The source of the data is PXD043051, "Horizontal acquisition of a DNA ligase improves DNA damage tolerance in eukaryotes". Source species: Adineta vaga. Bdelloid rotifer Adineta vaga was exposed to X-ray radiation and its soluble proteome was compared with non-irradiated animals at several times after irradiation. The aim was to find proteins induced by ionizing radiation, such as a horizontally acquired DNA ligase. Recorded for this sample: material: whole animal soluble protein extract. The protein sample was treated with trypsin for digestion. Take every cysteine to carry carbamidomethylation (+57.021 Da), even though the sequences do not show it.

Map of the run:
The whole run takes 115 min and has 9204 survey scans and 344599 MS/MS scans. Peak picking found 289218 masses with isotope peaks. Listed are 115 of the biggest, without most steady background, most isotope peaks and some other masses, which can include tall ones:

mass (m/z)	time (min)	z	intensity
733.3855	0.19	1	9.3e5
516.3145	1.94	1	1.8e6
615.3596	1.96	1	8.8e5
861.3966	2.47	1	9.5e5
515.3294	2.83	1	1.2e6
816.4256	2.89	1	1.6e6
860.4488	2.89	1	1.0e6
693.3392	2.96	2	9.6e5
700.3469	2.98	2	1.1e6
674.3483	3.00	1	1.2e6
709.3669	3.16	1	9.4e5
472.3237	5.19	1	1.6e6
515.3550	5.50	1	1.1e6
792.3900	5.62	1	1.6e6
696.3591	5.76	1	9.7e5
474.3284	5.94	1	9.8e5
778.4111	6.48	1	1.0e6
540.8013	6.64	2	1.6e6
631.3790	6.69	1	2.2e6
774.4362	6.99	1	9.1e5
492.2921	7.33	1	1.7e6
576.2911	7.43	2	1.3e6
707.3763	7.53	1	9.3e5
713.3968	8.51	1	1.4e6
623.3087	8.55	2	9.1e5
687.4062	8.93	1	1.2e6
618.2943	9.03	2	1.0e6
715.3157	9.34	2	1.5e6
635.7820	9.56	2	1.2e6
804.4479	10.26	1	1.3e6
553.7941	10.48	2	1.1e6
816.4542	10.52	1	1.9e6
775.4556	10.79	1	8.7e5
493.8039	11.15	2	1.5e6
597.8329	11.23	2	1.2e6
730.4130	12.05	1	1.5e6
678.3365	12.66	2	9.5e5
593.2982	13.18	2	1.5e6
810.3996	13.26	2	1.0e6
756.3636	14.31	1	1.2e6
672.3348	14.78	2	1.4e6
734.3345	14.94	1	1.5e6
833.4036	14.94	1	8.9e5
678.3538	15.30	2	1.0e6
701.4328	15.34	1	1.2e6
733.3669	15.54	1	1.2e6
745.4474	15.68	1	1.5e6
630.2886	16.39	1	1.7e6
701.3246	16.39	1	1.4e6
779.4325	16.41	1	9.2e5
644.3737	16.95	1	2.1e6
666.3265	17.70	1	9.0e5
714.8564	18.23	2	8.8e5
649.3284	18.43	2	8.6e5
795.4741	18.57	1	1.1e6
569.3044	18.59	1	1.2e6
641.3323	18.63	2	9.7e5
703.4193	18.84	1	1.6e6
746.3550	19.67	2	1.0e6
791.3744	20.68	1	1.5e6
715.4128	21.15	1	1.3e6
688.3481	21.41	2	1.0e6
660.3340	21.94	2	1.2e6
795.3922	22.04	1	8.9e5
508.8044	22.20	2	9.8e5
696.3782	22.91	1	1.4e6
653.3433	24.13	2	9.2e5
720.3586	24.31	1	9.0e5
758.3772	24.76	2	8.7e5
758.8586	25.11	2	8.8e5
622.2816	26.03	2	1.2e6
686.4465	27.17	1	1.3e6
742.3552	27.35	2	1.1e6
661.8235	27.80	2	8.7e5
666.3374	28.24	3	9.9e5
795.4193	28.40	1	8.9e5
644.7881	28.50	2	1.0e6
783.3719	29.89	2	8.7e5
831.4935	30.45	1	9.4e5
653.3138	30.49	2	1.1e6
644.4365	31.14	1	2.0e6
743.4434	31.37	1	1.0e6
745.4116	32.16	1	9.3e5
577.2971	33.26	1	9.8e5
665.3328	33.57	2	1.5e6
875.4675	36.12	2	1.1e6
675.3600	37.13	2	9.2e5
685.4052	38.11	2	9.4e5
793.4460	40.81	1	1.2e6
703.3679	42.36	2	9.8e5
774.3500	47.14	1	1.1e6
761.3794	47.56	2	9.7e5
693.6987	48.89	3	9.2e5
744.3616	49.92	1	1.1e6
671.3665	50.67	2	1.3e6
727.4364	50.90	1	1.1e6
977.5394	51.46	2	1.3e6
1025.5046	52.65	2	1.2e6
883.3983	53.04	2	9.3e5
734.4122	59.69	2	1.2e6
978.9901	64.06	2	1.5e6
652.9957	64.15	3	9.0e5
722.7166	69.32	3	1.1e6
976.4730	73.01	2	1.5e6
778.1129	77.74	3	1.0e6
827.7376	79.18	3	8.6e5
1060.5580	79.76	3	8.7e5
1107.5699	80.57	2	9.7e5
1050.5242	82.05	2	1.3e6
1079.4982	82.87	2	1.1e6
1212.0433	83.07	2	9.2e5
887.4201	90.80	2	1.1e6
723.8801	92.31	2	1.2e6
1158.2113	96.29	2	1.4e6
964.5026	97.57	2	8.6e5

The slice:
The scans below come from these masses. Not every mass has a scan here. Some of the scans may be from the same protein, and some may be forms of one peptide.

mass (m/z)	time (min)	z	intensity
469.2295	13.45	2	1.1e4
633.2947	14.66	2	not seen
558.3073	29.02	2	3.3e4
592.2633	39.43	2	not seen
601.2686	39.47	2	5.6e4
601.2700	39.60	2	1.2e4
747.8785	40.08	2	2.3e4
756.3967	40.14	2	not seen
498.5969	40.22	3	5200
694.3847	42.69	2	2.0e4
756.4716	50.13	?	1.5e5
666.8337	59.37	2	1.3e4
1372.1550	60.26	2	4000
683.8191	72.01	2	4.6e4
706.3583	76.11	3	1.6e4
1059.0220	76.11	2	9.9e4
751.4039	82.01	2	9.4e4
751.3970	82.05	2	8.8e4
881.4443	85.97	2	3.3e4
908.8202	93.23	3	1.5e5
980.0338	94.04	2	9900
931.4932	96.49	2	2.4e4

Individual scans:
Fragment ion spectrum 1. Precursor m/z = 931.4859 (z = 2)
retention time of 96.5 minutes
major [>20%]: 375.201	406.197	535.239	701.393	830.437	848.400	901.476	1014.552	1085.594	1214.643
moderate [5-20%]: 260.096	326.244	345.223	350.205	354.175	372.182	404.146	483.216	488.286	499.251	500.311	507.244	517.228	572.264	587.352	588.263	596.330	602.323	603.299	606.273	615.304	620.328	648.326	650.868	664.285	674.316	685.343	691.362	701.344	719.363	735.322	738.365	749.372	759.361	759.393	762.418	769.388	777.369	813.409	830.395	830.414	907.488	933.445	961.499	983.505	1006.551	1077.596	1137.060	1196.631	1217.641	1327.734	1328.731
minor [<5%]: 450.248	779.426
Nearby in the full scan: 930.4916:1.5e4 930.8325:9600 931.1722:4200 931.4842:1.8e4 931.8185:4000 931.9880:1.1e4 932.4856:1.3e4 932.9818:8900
Assigned peaks:
375.20,y3
406.20,b3
488.29,y4
507.24,a4
517.23,b4-H2O
535.24,b4
587.35,y5
620.33,a5
648.33,b5
701.39,y6
749.37,a6
759.36,b6-H2O
777.37,b6
813.41,y7-NH3
830.40,b7-H2O
830.44,y7
848.40,b7
901.48,y8
961.50,b8
1014.55,y9
1085.59,y10
1196.63,y11-H2O
1214.64,y11
1327.73,y12
1328.73,y12 M+1
Assignment: YLEEIEALAENVLAER (firm, 99%)

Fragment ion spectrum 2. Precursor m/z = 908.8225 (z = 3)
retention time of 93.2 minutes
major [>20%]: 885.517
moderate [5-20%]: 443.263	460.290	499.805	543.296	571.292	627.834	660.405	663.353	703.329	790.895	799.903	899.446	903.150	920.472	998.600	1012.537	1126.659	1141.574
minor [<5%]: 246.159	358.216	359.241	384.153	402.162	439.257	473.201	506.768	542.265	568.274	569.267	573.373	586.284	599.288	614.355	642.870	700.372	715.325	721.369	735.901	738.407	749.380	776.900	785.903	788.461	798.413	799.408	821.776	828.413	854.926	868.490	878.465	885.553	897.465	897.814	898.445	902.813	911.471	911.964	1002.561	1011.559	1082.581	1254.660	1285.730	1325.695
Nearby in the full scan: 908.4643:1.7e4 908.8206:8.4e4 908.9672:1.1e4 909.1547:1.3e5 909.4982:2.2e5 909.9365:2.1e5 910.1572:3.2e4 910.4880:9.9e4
Assigned peaks: nothing assigned
Assignment: no reliable match

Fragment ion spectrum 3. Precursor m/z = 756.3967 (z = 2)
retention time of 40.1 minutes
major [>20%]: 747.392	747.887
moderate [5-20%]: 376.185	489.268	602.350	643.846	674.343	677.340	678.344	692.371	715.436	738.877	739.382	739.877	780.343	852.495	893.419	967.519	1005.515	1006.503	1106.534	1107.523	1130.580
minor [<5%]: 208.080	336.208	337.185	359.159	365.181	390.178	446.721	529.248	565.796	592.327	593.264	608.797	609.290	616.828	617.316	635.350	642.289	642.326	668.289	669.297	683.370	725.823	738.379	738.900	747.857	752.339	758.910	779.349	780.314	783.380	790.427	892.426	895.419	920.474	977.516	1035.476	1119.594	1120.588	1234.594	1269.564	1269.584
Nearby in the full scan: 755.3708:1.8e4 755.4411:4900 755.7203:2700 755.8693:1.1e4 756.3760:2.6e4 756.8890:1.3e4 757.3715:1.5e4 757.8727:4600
Assigned peaks:
359.16,y3-NH3
365.18,b4-NH3
376.19,y3
390.18,b7-H2O²⁺
446.72,b8-H2O²⁺
489.27,y4
565.80,y9²⁺
602.35,y5
616.83,b11-H2O²⁺
617.32,b11-NH3²⁺
642.29,b6-H2O
643.85,y11²⁺
669.30,int(PGVYDH)
674.34,b12-H2O²⁺
683.37,y12-H2O²⁺
692.37,y12²⁺
715.44,y6
747.39,parent-H2O²⁺
747.89,parent-NH3²⁺
779.35,b7-H2O
780.34,b7-NH3
852.50,y7
892.43,b8-H2O
893.42,b8-NH3
967.52,y8
1005.52,b9-H2O
1006.50,b9-NH3
1119.59,b10-NH3
1130.58,y9
Assignment: QPGVYDHIILNDK (tentative, 50%) / QPGVYDHIIINDK (tentative, 50%)
Leucine and isoleucine cannot be told apart here.

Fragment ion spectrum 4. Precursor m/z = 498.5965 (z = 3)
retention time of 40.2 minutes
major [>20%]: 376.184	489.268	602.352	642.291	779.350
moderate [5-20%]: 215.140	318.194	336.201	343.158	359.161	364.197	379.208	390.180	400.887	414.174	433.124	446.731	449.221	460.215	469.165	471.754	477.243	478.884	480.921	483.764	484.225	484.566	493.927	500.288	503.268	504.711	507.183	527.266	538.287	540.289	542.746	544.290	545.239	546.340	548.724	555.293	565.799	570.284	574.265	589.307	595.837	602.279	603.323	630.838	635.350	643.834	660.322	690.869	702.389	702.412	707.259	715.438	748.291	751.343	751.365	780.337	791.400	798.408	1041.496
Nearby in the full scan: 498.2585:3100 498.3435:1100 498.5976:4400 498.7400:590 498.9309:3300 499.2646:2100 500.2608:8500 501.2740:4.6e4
Assigned peaks: nothing assigned
Assignment: unidentified

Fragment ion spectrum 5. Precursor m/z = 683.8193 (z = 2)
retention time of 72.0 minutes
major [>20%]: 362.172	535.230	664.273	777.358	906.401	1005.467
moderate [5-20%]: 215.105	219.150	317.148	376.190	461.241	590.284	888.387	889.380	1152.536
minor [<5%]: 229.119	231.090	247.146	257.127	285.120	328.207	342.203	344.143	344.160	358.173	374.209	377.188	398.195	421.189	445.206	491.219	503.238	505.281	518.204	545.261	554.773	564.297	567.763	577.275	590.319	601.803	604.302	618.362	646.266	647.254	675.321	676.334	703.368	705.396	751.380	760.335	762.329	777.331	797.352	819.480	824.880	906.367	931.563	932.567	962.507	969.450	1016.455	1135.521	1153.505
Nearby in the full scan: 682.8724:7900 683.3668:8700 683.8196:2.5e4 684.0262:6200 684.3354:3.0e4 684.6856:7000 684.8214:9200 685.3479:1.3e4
Assigned peaks:
215.11,b2
219.15,int(VF-CO)
229.12,int(VE)
247.15,int(VF)
342.20,int(VEI)
344.16,b3-H2O
362.17,b3
376.19,int(FVE)
421.19,y3
461.24,b4
503.24,y8²⁺
518.20,y4-NH3
535.23,y4
567.76,y9-H2O²⁺
590.28,b5
646.27,y5-H2O
664.27,y5
703.37,b6
760.34,y6-NH3
777.36,y6
888.39,y7-H2O
889.38,y7-NH3
906.40,y7
1005.47,y8
1135.52,y9-NH3
1152.54,y9
Assignment: DVFVEIENMDR (firm, 99%)

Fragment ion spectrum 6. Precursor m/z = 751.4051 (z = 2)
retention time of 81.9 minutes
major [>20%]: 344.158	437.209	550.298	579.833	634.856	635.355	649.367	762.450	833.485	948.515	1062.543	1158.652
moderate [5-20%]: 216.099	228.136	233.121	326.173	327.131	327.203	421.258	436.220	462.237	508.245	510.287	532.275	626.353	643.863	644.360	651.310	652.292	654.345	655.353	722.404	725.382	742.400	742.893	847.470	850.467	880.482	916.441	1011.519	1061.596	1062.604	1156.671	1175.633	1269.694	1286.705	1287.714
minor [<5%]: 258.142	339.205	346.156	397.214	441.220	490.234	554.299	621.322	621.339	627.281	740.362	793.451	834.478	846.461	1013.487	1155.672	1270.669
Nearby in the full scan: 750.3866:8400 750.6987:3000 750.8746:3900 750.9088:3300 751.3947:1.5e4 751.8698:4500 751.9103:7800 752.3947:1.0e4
Assigned peaks: nothing assigned
Assignment: not identified

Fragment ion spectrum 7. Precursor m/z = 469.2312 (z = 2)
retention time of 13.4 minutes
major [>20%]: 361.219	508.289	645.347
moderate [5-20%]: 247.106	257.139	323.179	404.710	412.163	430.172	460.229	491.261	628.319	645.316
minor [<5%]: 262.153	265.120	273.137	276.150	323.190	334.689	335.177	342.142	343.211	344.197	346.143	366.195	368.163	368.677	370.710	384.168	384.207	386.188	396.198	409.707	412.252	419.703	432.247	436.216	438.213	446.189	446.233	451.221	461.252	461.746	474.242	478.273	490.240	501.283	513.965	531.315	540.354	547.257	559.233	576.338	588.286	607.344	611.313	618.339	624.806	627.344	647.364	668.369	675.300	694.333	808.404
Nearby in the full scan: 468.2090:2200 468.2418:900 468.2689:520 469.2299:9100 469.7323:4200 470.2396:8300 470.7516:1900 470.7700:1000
Assigned peaks:
262.15,y2
265.12,a2
323.18,y5²⁺
343.21,y3-H2O
344.20,y3-NH3
361.22,y3
384.21,int(HFV)
396.20,y6-NH3²⁺
404.71,y6²⁺
412.16,b3-H2O
430.17,b3
460.23,parent-H2O²⁺
491.26,y4-NH3
508.29,y4
559.23,b4-H2O
627.34,y5-H2O
628.32,y5-NH3
645.35,y5
808.40,y6
Assignment: EYHFVSR (good, 90%)

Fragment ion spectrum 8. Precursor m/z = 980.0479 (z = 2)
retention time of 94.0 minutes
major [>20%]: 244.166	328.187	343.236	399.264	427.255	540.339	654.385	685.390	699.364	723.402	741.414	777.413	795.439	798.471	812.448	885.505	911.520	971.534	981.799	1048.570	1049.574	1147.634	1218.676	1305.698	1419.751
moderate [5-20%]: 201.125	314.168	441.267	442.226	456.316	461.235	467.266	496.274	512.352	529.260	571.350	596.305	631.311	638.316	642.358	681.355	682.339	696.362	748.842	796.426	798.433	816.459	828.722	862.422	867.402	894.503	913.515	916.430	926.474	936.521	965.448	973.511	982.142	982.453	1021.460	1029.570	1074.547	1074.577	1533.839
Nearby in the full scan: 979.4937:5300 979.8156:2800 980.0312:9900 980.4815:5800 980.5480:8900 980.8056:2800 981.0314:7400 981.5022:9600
Assigned peaks:
201.13,int(SL)
244.17,y2
314.17,int(VDV)
328.19,b3
343.24,y3
427.26,b4
442.23,int(DVLN)
456.32,y4
540.34,b5
571.35,y5
654.39,b6
685.39,y6
723.40,b7-H2O
741.41,b7
798.47,y7
812.45,b8
816.46,y15²⁺
885.51,y8
894.50,b9-NH3
911.52,b9
971.53,parent-NH3²⁺
1048.57,y9
1049.57,y9 M+1
1074.58,b10
1147.63,y10
1218.68,y11
1305.70,y12
1419.75,y13
Assignment: IVDVLNSAVYSLNDLVPK (firm, 99%)

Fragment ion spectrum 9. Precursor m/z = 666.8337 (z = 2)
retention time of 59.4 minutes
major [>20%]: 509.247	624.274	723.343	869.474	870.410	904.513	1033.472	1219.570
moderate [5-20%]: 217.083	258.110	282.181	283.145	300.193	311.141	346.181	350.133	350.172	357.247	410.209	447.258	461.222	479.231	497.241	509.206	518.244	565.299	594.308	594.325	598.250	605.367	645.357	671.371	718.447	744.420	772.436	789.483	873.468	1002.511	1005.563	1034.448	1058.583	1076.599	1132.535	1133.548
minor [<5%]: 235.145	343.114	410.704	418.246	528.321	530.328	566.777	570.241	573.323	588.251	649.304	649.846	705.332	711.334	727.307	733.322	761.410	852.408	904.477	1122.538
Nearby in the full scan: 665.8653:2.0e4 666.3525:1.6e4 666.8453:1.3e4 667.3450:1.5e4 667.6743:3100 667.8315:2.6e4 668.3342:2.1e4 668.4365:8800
Assigned peaks:
282.18,b3-H2O
283.15,int(YF-CO)
300.19,b3
311.14,int(YF)
346.18,y3
350.17,int(SVY)
410.21,int(VYF)
497.24,int(SVYF)
509.25,y4
566.78,y9²⁺
624.27,y5
705.33,y6-H2O
723.34,y6
852.41,y7-H2O
870.41,y7
1033.47,y8
1132.54,y9
1133.55,y9 M+1
1219.57,y10
Assignment: ISVYFVDYGNR (firm, 99%)

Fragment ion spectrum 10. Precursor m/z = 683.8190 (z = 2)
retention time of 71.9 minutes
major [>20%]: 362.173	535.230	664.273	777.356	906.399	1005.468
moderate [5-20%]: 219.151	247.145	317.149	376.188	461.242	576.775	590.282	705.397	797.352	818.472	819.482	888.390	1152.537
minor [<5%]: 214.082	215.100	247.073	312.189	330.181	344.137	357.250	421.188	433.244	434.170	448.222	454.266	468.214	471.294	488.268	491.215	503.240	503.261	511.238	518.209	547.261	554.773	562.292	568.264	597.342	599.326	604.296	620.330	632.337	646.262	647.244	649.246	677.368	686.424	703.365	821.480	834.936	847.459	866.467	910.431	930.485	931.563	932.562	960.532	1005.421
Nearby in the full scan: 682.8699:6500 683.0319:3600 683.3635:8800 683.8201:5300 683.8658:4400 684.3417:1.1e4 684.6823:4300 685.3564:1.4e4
Same precursor as scan 5 and at about the same time. The peaks in common include that scan's y3, y4, y5, y6, y7, y8, y8²⁺ and y9.
Assigned peaks:
215.10,b2
219.15,int(VF-CO)
247.07,int(MD)
247.15,int(VF)
362.17,b3
376.19,int(FVE)
421.19,y3
433.24,a4
461.24,b4
503.24,y8²⁺
518.21,y4-NH3
535.23,y4
562.29,a5
568.26,y9-NH3²⁺
576.78,y9²⁺
590.28,b5
646.26,y5-H2O
647.24,y5-NH3
664.27,y5
703.37,b6
777.36,y6
888.39,y7-H2O
906.40,y7
1005.47,y8
1152.54,y9
Assignment: DVFVEIENMDR (firm, 99%)

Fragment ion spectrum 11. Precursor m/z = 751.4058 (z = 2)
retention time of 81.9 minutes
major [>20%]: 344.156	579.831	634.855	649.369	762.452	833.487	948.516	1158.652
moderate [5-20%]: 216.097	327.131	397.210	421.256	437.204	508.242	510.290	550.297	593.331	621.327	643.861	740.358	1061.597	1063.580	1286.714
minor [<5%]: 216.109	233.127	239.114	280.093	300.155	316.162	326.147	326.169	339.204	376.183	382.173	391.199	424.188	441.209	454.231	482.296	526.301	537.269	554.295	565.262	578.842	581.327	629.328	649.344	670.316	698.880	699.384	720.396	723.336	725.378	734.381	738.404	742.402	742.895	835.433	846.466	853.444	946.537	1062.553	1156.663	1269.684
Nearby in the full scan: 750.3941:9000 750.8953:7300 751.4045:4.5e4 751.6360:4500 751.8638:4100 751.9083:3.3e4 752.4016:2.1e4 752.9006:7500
Assigned peaks: nothing assigned
Assignment: none found

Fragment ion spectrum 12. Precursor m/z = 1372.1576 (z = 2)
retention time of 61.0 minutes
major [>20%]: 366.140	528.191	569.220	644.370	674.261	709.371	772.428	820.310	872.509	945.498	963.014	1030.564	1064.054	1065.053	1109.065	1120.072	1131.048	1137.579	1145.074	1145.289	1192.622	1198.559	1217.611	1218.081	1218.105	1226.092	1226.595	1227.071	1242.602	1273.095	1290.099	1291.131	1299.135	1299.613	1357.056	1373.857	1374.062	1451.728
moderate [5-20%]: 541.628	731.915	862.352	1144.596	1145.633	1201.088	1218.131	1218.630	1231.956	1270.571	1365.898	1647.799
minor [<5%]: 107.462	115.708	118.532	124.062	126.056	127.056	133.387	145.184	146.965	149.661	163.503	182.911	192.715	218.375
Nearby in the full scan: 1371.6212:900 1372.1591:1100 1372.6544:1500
Assigned peaks: nothing assigned
Assignment: unidentified

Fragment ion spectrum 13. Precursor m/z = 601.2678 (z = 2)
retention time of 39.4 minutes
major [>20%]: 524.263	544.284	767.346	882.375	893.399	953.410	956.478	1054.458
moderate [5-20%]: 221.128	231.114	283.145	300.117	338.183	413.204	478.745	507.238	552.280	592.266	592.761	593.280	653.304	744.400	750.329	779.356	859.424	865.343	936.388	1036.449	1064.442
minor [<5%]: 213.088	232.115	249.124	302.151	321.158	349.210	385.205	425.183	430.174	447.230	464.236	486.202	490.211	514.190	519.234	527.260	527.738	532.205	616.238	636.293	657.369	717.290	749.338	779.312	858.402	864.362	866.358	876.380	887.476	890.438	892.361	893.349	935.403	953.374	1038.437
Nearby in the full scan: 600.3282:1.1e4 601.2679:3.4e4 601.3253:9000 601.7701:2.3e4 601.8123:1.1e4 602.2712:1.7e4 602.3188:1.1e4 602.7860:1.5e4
Assigned peaks:
221.13,a2
231.11,b2-H2O
249.12,b2
302.15,b3-H2O
321.16,y2-NH3
338.18,y2
430.17,int(NEW)
507.24,y3-NH3
524.26,y3
527.74,y8²⁺
532.21,b5-NH3
592.27,parent-H2O²⁺
592.76,parent-NH3²⁺
653.30,y4
749.34,y5-H2O
750.33,y5-NH3
767.35,y5
864.36,b7
865.34,y6-NH3
882.38,y6
935.40,y7-H2O
936.39,y7-NH3
953.41,y7
1036.45,y8-H2O
1054.46,y8
Assignment: FTADNEWYR (firm, 99%)

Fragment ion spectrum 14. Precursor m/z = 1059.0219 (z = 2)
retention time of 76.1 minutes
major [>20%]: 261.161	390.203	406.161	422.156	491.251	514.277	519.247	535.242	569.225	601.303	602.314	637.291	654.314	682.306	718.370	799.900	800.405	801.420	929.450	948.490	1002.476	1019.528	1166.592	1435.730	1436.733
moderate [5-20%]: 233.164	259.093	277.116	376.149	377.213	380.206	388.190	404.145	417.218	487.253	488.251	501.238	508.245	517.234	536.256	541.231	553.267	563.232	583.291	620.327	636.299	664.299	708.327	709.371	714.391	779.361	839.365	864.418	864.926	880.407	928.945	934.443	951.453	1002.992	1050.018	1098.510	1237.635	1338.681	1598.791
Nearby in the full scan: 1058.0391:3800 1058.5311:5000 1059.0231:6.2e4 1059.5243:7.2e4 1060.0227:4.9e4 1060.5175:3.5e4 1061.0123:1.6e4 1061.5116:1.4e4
Assigned peaks:
233.16,a2
259.09,int(EE)
261.16,b2
277.12,int(FE)
377.21,y3
390.20,b3
404.15,int(EEY-H2O)
406.16,int(FEE)
422.16,int(EEY)
488.25,int(PTAFA)
491.25,a4
501.24,b4-H2O
514.28,y4
519.25,b4
569.23,int(FEEY)
583.29,y5-H2O
601.30,y5
654.31,a5
664.30,b5-H2O
682.31,b5
709.37,y13-H2O²⁺
714.39,y6
718.37,y13²⁺
779.36,b6
799.90,y14²⁺
800.41,y14²⁺ M+1
801.42,y7
864.42,y15²⁺
864.93,y15²⁺ M+1
880.41,b7
928.95,y16²⁺
929.45,y16²⁺ M+1
948.49,y8
951.45,b8
1002.48,y17²⁺
1019.53,y9
1050.02,parent-H2O²⁺
1098.51,b9
1166.59,y10
1237.64,y11
1338.68,y12
1435.73,y13
1436.73,y13 M+1
1598.79,y14
Assignment: LFEEYPTAFAFSISHTTR (firm, 99%)

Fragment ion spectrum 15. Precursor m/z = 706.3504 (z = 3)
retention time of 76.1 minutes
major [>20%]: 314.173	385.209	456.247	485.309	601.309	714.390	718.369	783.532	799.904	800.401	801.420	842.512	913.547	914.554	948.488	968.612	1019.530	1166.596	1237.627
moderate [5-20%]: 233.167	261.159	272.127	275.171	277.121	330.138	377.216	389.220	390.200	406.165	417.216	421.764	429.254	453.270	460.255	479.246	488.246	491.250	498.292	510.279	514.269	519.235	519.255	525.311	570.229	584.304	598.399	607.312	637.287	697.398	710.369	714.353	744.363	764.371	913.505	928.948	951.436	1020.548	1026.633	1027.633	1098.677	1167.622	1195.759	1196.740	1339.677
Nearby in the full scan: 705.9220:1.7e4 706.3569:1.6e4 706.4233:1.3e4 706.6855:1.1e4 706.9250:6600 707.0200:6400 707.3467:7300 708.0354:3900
The same neutral mass as scan 14, in a different charge state and at about the same time. Recurring here: that scan's y7, y8, y9, y10, y11, y13²⁺, y14²⁺ and y16²⁺.
Assigned peaks:
233.17,a2
261.16,b2
377.22,y3
390.20,b3
488.25,int(PTAFA)
491.25,a4
514.27,y4
519.24,b4
601.31,y5
714.39,y6
718.37,y13²⁺
799.90,y14²⁺
800.40,y14²⁺ M+1
801.42,y7
928.95,y16²⁺
948.49,y8
951.44,b8
1019.53,y9
1166.60,y10
1237.63,y11
Assignment: LFEEYPTAFAFSISHTTR (firm, 99%)

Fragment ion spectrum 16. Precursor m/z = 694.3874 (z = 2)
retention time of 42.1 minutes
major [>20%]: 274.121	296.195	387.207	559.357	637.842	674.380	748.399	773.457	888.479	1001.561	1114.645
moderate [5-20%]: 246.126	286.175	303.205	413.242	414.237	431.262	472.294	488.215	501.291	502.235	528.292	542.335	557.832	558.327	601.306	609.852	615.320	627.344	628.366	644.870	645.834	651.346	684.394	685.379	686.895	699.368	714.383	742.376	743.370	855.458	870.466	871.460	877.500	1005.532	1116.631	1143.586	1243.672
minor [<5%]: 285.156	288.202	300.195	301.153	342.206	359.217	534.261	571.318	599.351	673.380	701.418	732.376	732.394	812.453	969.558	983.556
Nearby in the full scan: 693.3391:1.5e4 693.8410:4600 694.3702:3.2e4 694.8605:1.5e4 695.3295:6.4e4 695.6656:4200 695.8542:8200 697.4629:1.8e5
Assigned peaks:
246.13,a2
274.12,b2
285.16,int(QGV)
286.18,y3-NH3
303.21,y3
359.22,a3
387.21,b3
414.24,y4-NH3
431.26,y4
501.29,y9²⁺
502.24,int(CLLD)
542.34,y5-NH3
557.83,y10²⁺
559.36,y5
615.32,b5
637.84,y11²⁺
674.38,y6
685.38,parent-H2O²⁺
714.38,b6
773.46,y7
870.47,y8-H2O
871.46,y8-NH3
888.48,y8
983.56,y9-H2O
1001.56,y9
1114.65,y10
Assignment: ICLLDVDKQGVK (firm, 99%)

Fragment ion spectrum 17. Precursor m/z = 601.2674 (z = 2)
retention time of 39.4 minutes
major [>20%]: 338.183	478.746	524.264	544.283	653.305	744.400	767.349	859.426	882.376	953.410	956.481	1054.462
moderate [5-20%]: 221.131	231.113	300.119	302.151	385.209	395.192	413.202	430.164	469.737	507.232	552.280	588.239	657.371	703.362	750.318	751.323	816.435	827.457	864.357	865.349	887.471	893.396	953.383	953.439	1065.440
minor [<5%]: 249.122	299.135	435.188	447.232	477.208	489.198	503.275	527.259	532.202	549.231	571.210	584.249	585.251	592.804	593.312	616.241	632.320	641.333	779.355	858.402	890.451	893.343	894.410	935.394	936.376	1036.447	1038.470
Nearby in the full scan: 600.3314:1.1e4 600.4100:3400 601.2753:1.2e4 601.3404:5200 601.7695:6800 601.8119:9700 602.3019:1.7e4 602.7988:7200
Same precursor as scan 13 and at about the same time. Shared peaks include that scan's b7, y2, y3, y4, y5, y6, y7 and y8.
Assigned peaks:
221.13,a2
231.11,b2-H2O
249.12,b2
302.15,b3-H2O
338.18,y2
435.19,b4
477.21,y7²⁺
507.23,y3-NH3
524.26,y3
532.20,b5-NH3
549.23,b5
653.31,y4
750.32,y5-NH3
767.35,y5
864.36,b7
865.35,y6-NH3
882.38,y6
935.39,y7-H2O
953.41,y7
1036.45,y8-H2O
1054.46,y8
Assignment: FTADNEWYR (firm, 99%)

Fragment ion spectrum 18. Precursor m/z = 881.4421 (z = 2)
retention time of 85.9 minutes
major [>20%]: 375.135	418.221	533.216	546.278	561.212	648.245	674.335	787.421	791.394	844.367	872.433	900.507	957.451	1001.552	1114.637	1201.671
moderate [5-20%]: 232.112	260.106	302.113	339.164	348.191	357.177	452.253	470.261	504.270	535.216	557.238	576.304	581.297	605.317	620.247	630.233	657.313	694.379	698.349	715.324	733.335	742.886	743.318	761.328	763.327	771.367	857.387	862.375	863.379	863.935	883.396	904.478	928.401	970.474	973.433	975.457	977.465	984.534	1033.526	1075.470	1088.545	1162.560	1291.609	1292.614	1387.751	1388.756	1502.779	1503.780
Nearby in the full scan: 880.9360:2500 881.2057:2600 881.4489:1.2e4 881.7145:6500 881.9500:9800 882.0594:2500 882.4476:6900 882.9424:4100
Assigned peaks:
232.11,a2
260.11,b2
302.11,int(DW)
375.14,b3
418.22,y3
533.22,a4
546.28,y4
561.21,b4
620.25,a5
630.23,b5-H2O
648.25,b5
657.31,y5-NH3
674.34,y5
694.38,y11²⁺
733.34,a6
742.89,y12-H2O²⁺
743.32,b6-H2O
761.33,b6
787.42,y6
844.37,b7-H2O
862.38,b7
863.38,b7 M+1
872.43,parent-H2O²⁺
900.51,y7
957.45,b8-H2O
975.46,b8
984.53,y8-NH3
1001.55,y8
1088.55,b9
1114.64,y9
1201.67,y10
1387.75,y11
1388.76,y11 M+1
1502.78,y12
1503.78,y12 M+1
Assignment: CVDWSLTLLQQGWR (firm, 99%)

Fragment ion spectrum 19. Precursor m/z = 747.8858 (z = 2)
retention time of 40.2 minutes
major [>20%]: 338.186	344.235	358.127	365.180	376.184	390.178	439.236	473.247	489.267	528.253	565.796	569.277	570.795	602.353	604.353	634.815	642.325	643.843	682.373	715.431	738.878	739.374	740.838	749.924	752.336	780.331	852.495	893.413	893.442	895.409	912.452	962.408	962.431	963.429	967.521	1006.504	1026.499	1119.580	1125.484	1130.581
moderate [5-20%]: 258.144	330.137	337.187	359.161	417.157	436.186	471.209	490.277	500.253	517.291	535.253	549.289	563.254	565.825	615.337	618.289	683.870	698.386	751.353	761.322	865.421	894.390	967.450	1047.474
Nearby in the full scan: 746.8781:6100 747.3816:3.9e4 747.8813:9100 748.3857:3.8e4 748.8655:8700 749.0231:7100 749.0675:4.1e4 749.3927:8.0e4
Assigned peaks:
337.19,a4
359.16,y3-NH3
365.18,b4
376.18,y3
489.27,y4
500.25,a5
528.25,b5
565.80,y9²⁺
602.35,y5
615.34,y10²⁺
643.84,y11²⁺
715.43,y6
738.88,parent-H2O²⁺
739.37,parent-NH3²⁺
752.34,a7
780.33,b7
852.50,y7
865.42,a8
893.41,b8
967.52,y8
1006.50,b9
1119.58,b10
1130.58,y9
Assignment: [-17.0265]-QPGVYDHIILNDK (tentative, 50%) / [-17.0265]-QPGVYDHIIINDK (tentative, 50%)
Leucine and isoleucine cannot be told apart here.

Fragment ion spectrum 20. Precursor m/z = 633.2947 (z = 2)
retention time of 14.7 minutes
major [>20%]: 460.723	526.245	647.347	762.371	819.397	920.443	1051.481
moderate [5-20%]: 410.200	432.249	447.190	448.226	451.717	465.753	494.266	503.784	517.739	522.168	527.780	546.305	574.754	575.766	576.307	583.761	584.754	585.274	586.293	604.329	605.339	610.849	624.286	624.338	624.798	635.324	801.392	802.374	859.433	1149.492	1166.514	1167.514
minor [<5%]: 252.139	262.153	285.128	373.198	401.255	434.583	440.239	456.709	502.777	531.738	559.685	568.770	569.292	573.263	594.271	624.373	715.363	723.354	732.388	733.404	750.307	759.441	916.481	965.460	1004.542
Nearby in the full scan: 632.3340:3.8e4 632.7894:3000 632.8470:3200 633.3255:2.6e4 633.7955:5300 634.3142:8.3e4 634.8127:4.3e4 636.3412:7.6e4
Assigned peaks:
410.20,y7²⁺
432.25,y3
447.19,b4
451.72,y8-H2O²⁺
460.72,y8²⁺
517.74,y9-NH3²⁺
526.25,y9²⁺
546.31,y4
574.75,y10-H2O²⁺
583.76,y10²⁺
624.29,parent-H2O²⁺
647.35,y5
762.37,y6
801.39,y7-H2O
802.37,y7-NH3
819.40,y7
920.44,y8
1051.48,y9
1149.49,y10-NH3
1166.51,y10
1167.51,y10 M+1
Assignment: VDMTGDTNKER (firm, 99%)

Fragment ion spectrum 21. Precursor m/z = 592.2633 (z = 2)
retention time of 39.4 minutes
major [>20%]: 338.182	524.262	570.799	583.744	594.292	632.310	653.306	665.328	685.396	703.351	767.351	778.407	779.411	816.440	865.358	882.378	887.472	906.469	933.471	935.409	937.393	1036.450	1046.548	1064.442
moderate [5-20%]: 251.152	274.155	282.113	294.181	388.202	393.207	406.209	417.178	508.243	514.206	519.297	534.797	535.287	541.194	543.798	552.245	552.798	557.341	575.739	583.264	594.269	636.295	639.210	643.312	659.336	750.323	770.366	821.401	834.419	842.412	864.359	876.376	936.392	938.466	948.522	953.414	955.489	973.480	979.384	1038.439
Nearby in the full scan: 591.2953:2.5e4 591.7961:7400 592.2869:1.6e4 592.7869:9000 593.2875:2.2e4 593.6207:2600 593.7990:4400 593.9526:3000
Relative to scan 17, the neutral mass is about 18.01 Da lighter. Shared peaks include that scan's y2, y3, y4, y5, y6 and y7. Shifted by that mass: that scan's b4 to 417.18, y8 to 1036.45.
Assigned peaks:
274.16,a3
338.18,y2
417.18,b4
524.26,y3
583.26,parent-H2O²⁺
653.31,y4
750.32,y5-NH3
767.35,y5
864.36,y6-H2O
865.36,y6-NH3
882.38,y6
935.41,y7-H2O
936.39,y7-NH3
953.41,y7
1036.45,y8
Assignment: FT[-18.0106]ADNEWYR (good, 90%)

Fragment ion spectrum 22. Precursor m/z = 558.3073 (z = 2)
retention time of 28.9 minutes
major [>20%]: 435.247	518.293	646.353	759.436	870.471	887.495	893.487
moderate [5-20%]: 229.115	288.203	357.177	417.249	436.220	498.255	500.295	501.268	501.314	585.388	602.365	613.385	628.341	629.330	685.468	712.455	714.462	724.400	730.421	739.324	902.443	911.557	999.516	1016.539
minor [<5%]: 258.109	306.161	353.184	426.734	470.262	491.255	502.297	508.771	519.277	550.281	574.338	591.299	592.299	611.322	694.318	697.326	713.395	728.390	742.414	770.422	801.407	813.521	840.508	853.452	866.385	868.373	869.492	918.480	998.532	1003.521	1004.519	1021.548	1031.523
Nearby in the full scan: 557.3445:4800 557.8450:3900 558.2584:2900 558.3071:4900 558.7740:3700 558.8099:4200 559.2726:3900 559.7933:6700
Assigned peaks:
229.12,b2
258.11,int(EQ)
288.20,y2
357.18,b3
417.25,y3
435.25,y7-H2O²⁺
470.26,b4
501.27,y4-NH3
508.77,y8²⁺
518.29,y4
628.34,y5-H2O
629.33,y5-NH3
646.35,y5
742.41,y6-NH3
759.44,y6
869.49,y7-H2O
870.47,y7-NH3
887.50,y7
998.53,y8-H2O
999.52,y8-NH3
1016.54,y8
Assignment: VEQLQTELR (firm, 99%)
Another precursor seems to contribute: RVMLLVQAGK/2 at m/z 557.84, with y5 502.30, b5 613.39, b6 712.46, b7 840.51

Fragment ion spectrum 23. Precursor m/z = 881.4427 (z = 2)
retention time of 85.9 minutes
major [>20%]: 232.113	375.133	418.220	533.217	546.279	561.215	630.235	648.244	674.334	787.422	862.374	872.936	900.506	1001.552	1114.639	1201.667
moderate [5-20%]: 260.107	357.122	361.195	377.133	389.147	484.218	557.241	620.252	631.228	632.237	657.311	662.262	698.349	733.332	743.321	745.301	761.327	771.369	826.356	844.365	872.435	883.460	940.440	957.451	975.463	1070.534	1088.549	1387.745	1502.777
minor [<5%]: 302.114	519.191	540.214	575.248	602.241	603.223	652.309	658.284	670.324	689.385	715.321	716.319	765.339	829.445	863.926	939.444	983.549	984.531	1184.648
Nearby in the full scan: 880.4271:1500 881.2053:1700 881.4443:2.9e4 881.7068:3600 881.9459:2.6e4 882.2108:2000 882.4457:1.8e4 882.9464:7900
Same precursor as scan 18 and at about the same time. Shared peaks include that scan's y5, y6, y7, y8, y9, y10, y11 and y12.
Assigned peaks:
232.11,a2
260.11,b2
302.11,int(DW)
357.12,b3-H2O
361.20,y2
375.13,b3
389.15,int(DWS)
418.22,y3
533.22,a4
546.28,y4
561.22,b4
620.25,a5
630.24,b5-H2O
648.24,b5
657.31,y5-NH3
674.33,y5
733.33,a6
743.32,b6-H2O
761.33,b6
787.42,y6
844.37,b7-H2O
862.37,b7
872.44,parent-H2O²⁺
872.94,parent-NH3²⁺
900.51,y7
957.45,b8-H2O
975.46,b8
983.55,y8-H2O
984.53,y8-NH3
1001.55,y8
1070.53,b9-H2O
1088.55,b9
1114.64,y9
1184.65,y10-NH3
1201.67,y10
1387.75,y11
1502.78,y12
Assignment: CVDWSLTLLQQGWR (firm, 99%)

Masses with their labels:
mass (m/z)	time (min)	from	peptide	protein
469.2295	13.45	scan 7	EYHFVSR	guanylate kinase (A0A814CEQ1)
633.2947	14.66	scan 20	VDMTGDTNKER	a variant or close relative of Micrococcal nuclease (A0A813PM67)
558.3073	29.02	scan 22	VEQLQTELR	a variant or close relative of Micrococcal nuclease (A0A813PM67)
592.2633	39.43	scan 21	FT[-18.0106]ADNEWYR	a variant or close relative of Micrococcal nuclease (A0A813PM67)
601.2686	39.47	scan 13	FTADNEWYR	a variant or close relative of Micrococcal nuclease (A0A813PM67)
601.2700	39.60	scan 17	FTADNEWYR	a variant or close relative of Micrococcal nuclease (A0A813PM67)
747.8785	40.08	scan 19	[-17.0265]-QPGVYDHIILNDK (I or L uncertain)	a variant or close relative of guanylate kinase (A0A814CEQ1)
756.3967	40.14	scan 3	QPGVYDHIILNDK (I or L uncertain)	a variant or close relative of guanylate kinase (A0A814CEQ1)
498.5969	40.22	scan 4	no label	-
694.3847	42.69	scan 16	ICLLDVDKQGVK	guanylate kinase (A0A814CEQ1)
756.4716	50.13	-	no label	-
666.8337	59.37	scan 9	ISVYFVDYGNR	a variant or close relative of Micrococcal nuclease (A0A813PM67)
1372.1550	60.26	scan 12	no label	-
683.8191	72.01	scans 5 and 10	DVFVEIENMDR	a variant or close relative of Micrococcal nuclease (A0A813PM67)
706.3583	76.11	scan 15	LFEEYPTAFAFSISHTTR	guanylate kinase (A0A814CEQ1)
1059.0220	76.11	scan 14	LFEEYPTAFAFSISHTTR	guanylate kinase (A0A814CEQ1)
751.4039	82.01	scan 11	no label	-
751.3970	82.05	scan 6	no label	-
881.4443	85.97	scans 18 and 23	CVDWSLTLLQQGWR	a variant or close relative of Micrococcal nuclease (A0A813PM67)
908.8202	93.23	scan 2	no label	-
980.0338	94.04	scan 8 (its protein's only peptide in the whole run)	IVDVLNSAVYSLNDLVPK	Mediator of RNA polymerase II transcription subunit 7 (A0A813U6A3) (rests on one peptide)
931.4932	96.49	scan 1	YLEEIEALAENVLAER	a variant or close relative of guanylate kinase (A0A814CEQ1)

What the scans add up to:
- Scans 1, 3, 7, 14, 15, 16 and 19: 5 peptides of guanylate kinase (XAT740_LOCUS10087, A0A814CEQ1, Adineta ricciae) or of its close relatives.
- Scans 5, 9, 10, 13, 17, 18, 20, 21, 22 and 23: 6 peptides of Micrococcal nuclease (EDS130_LOCUS2520, A0A813PM67, Adineta ricciae) or of its close relatives.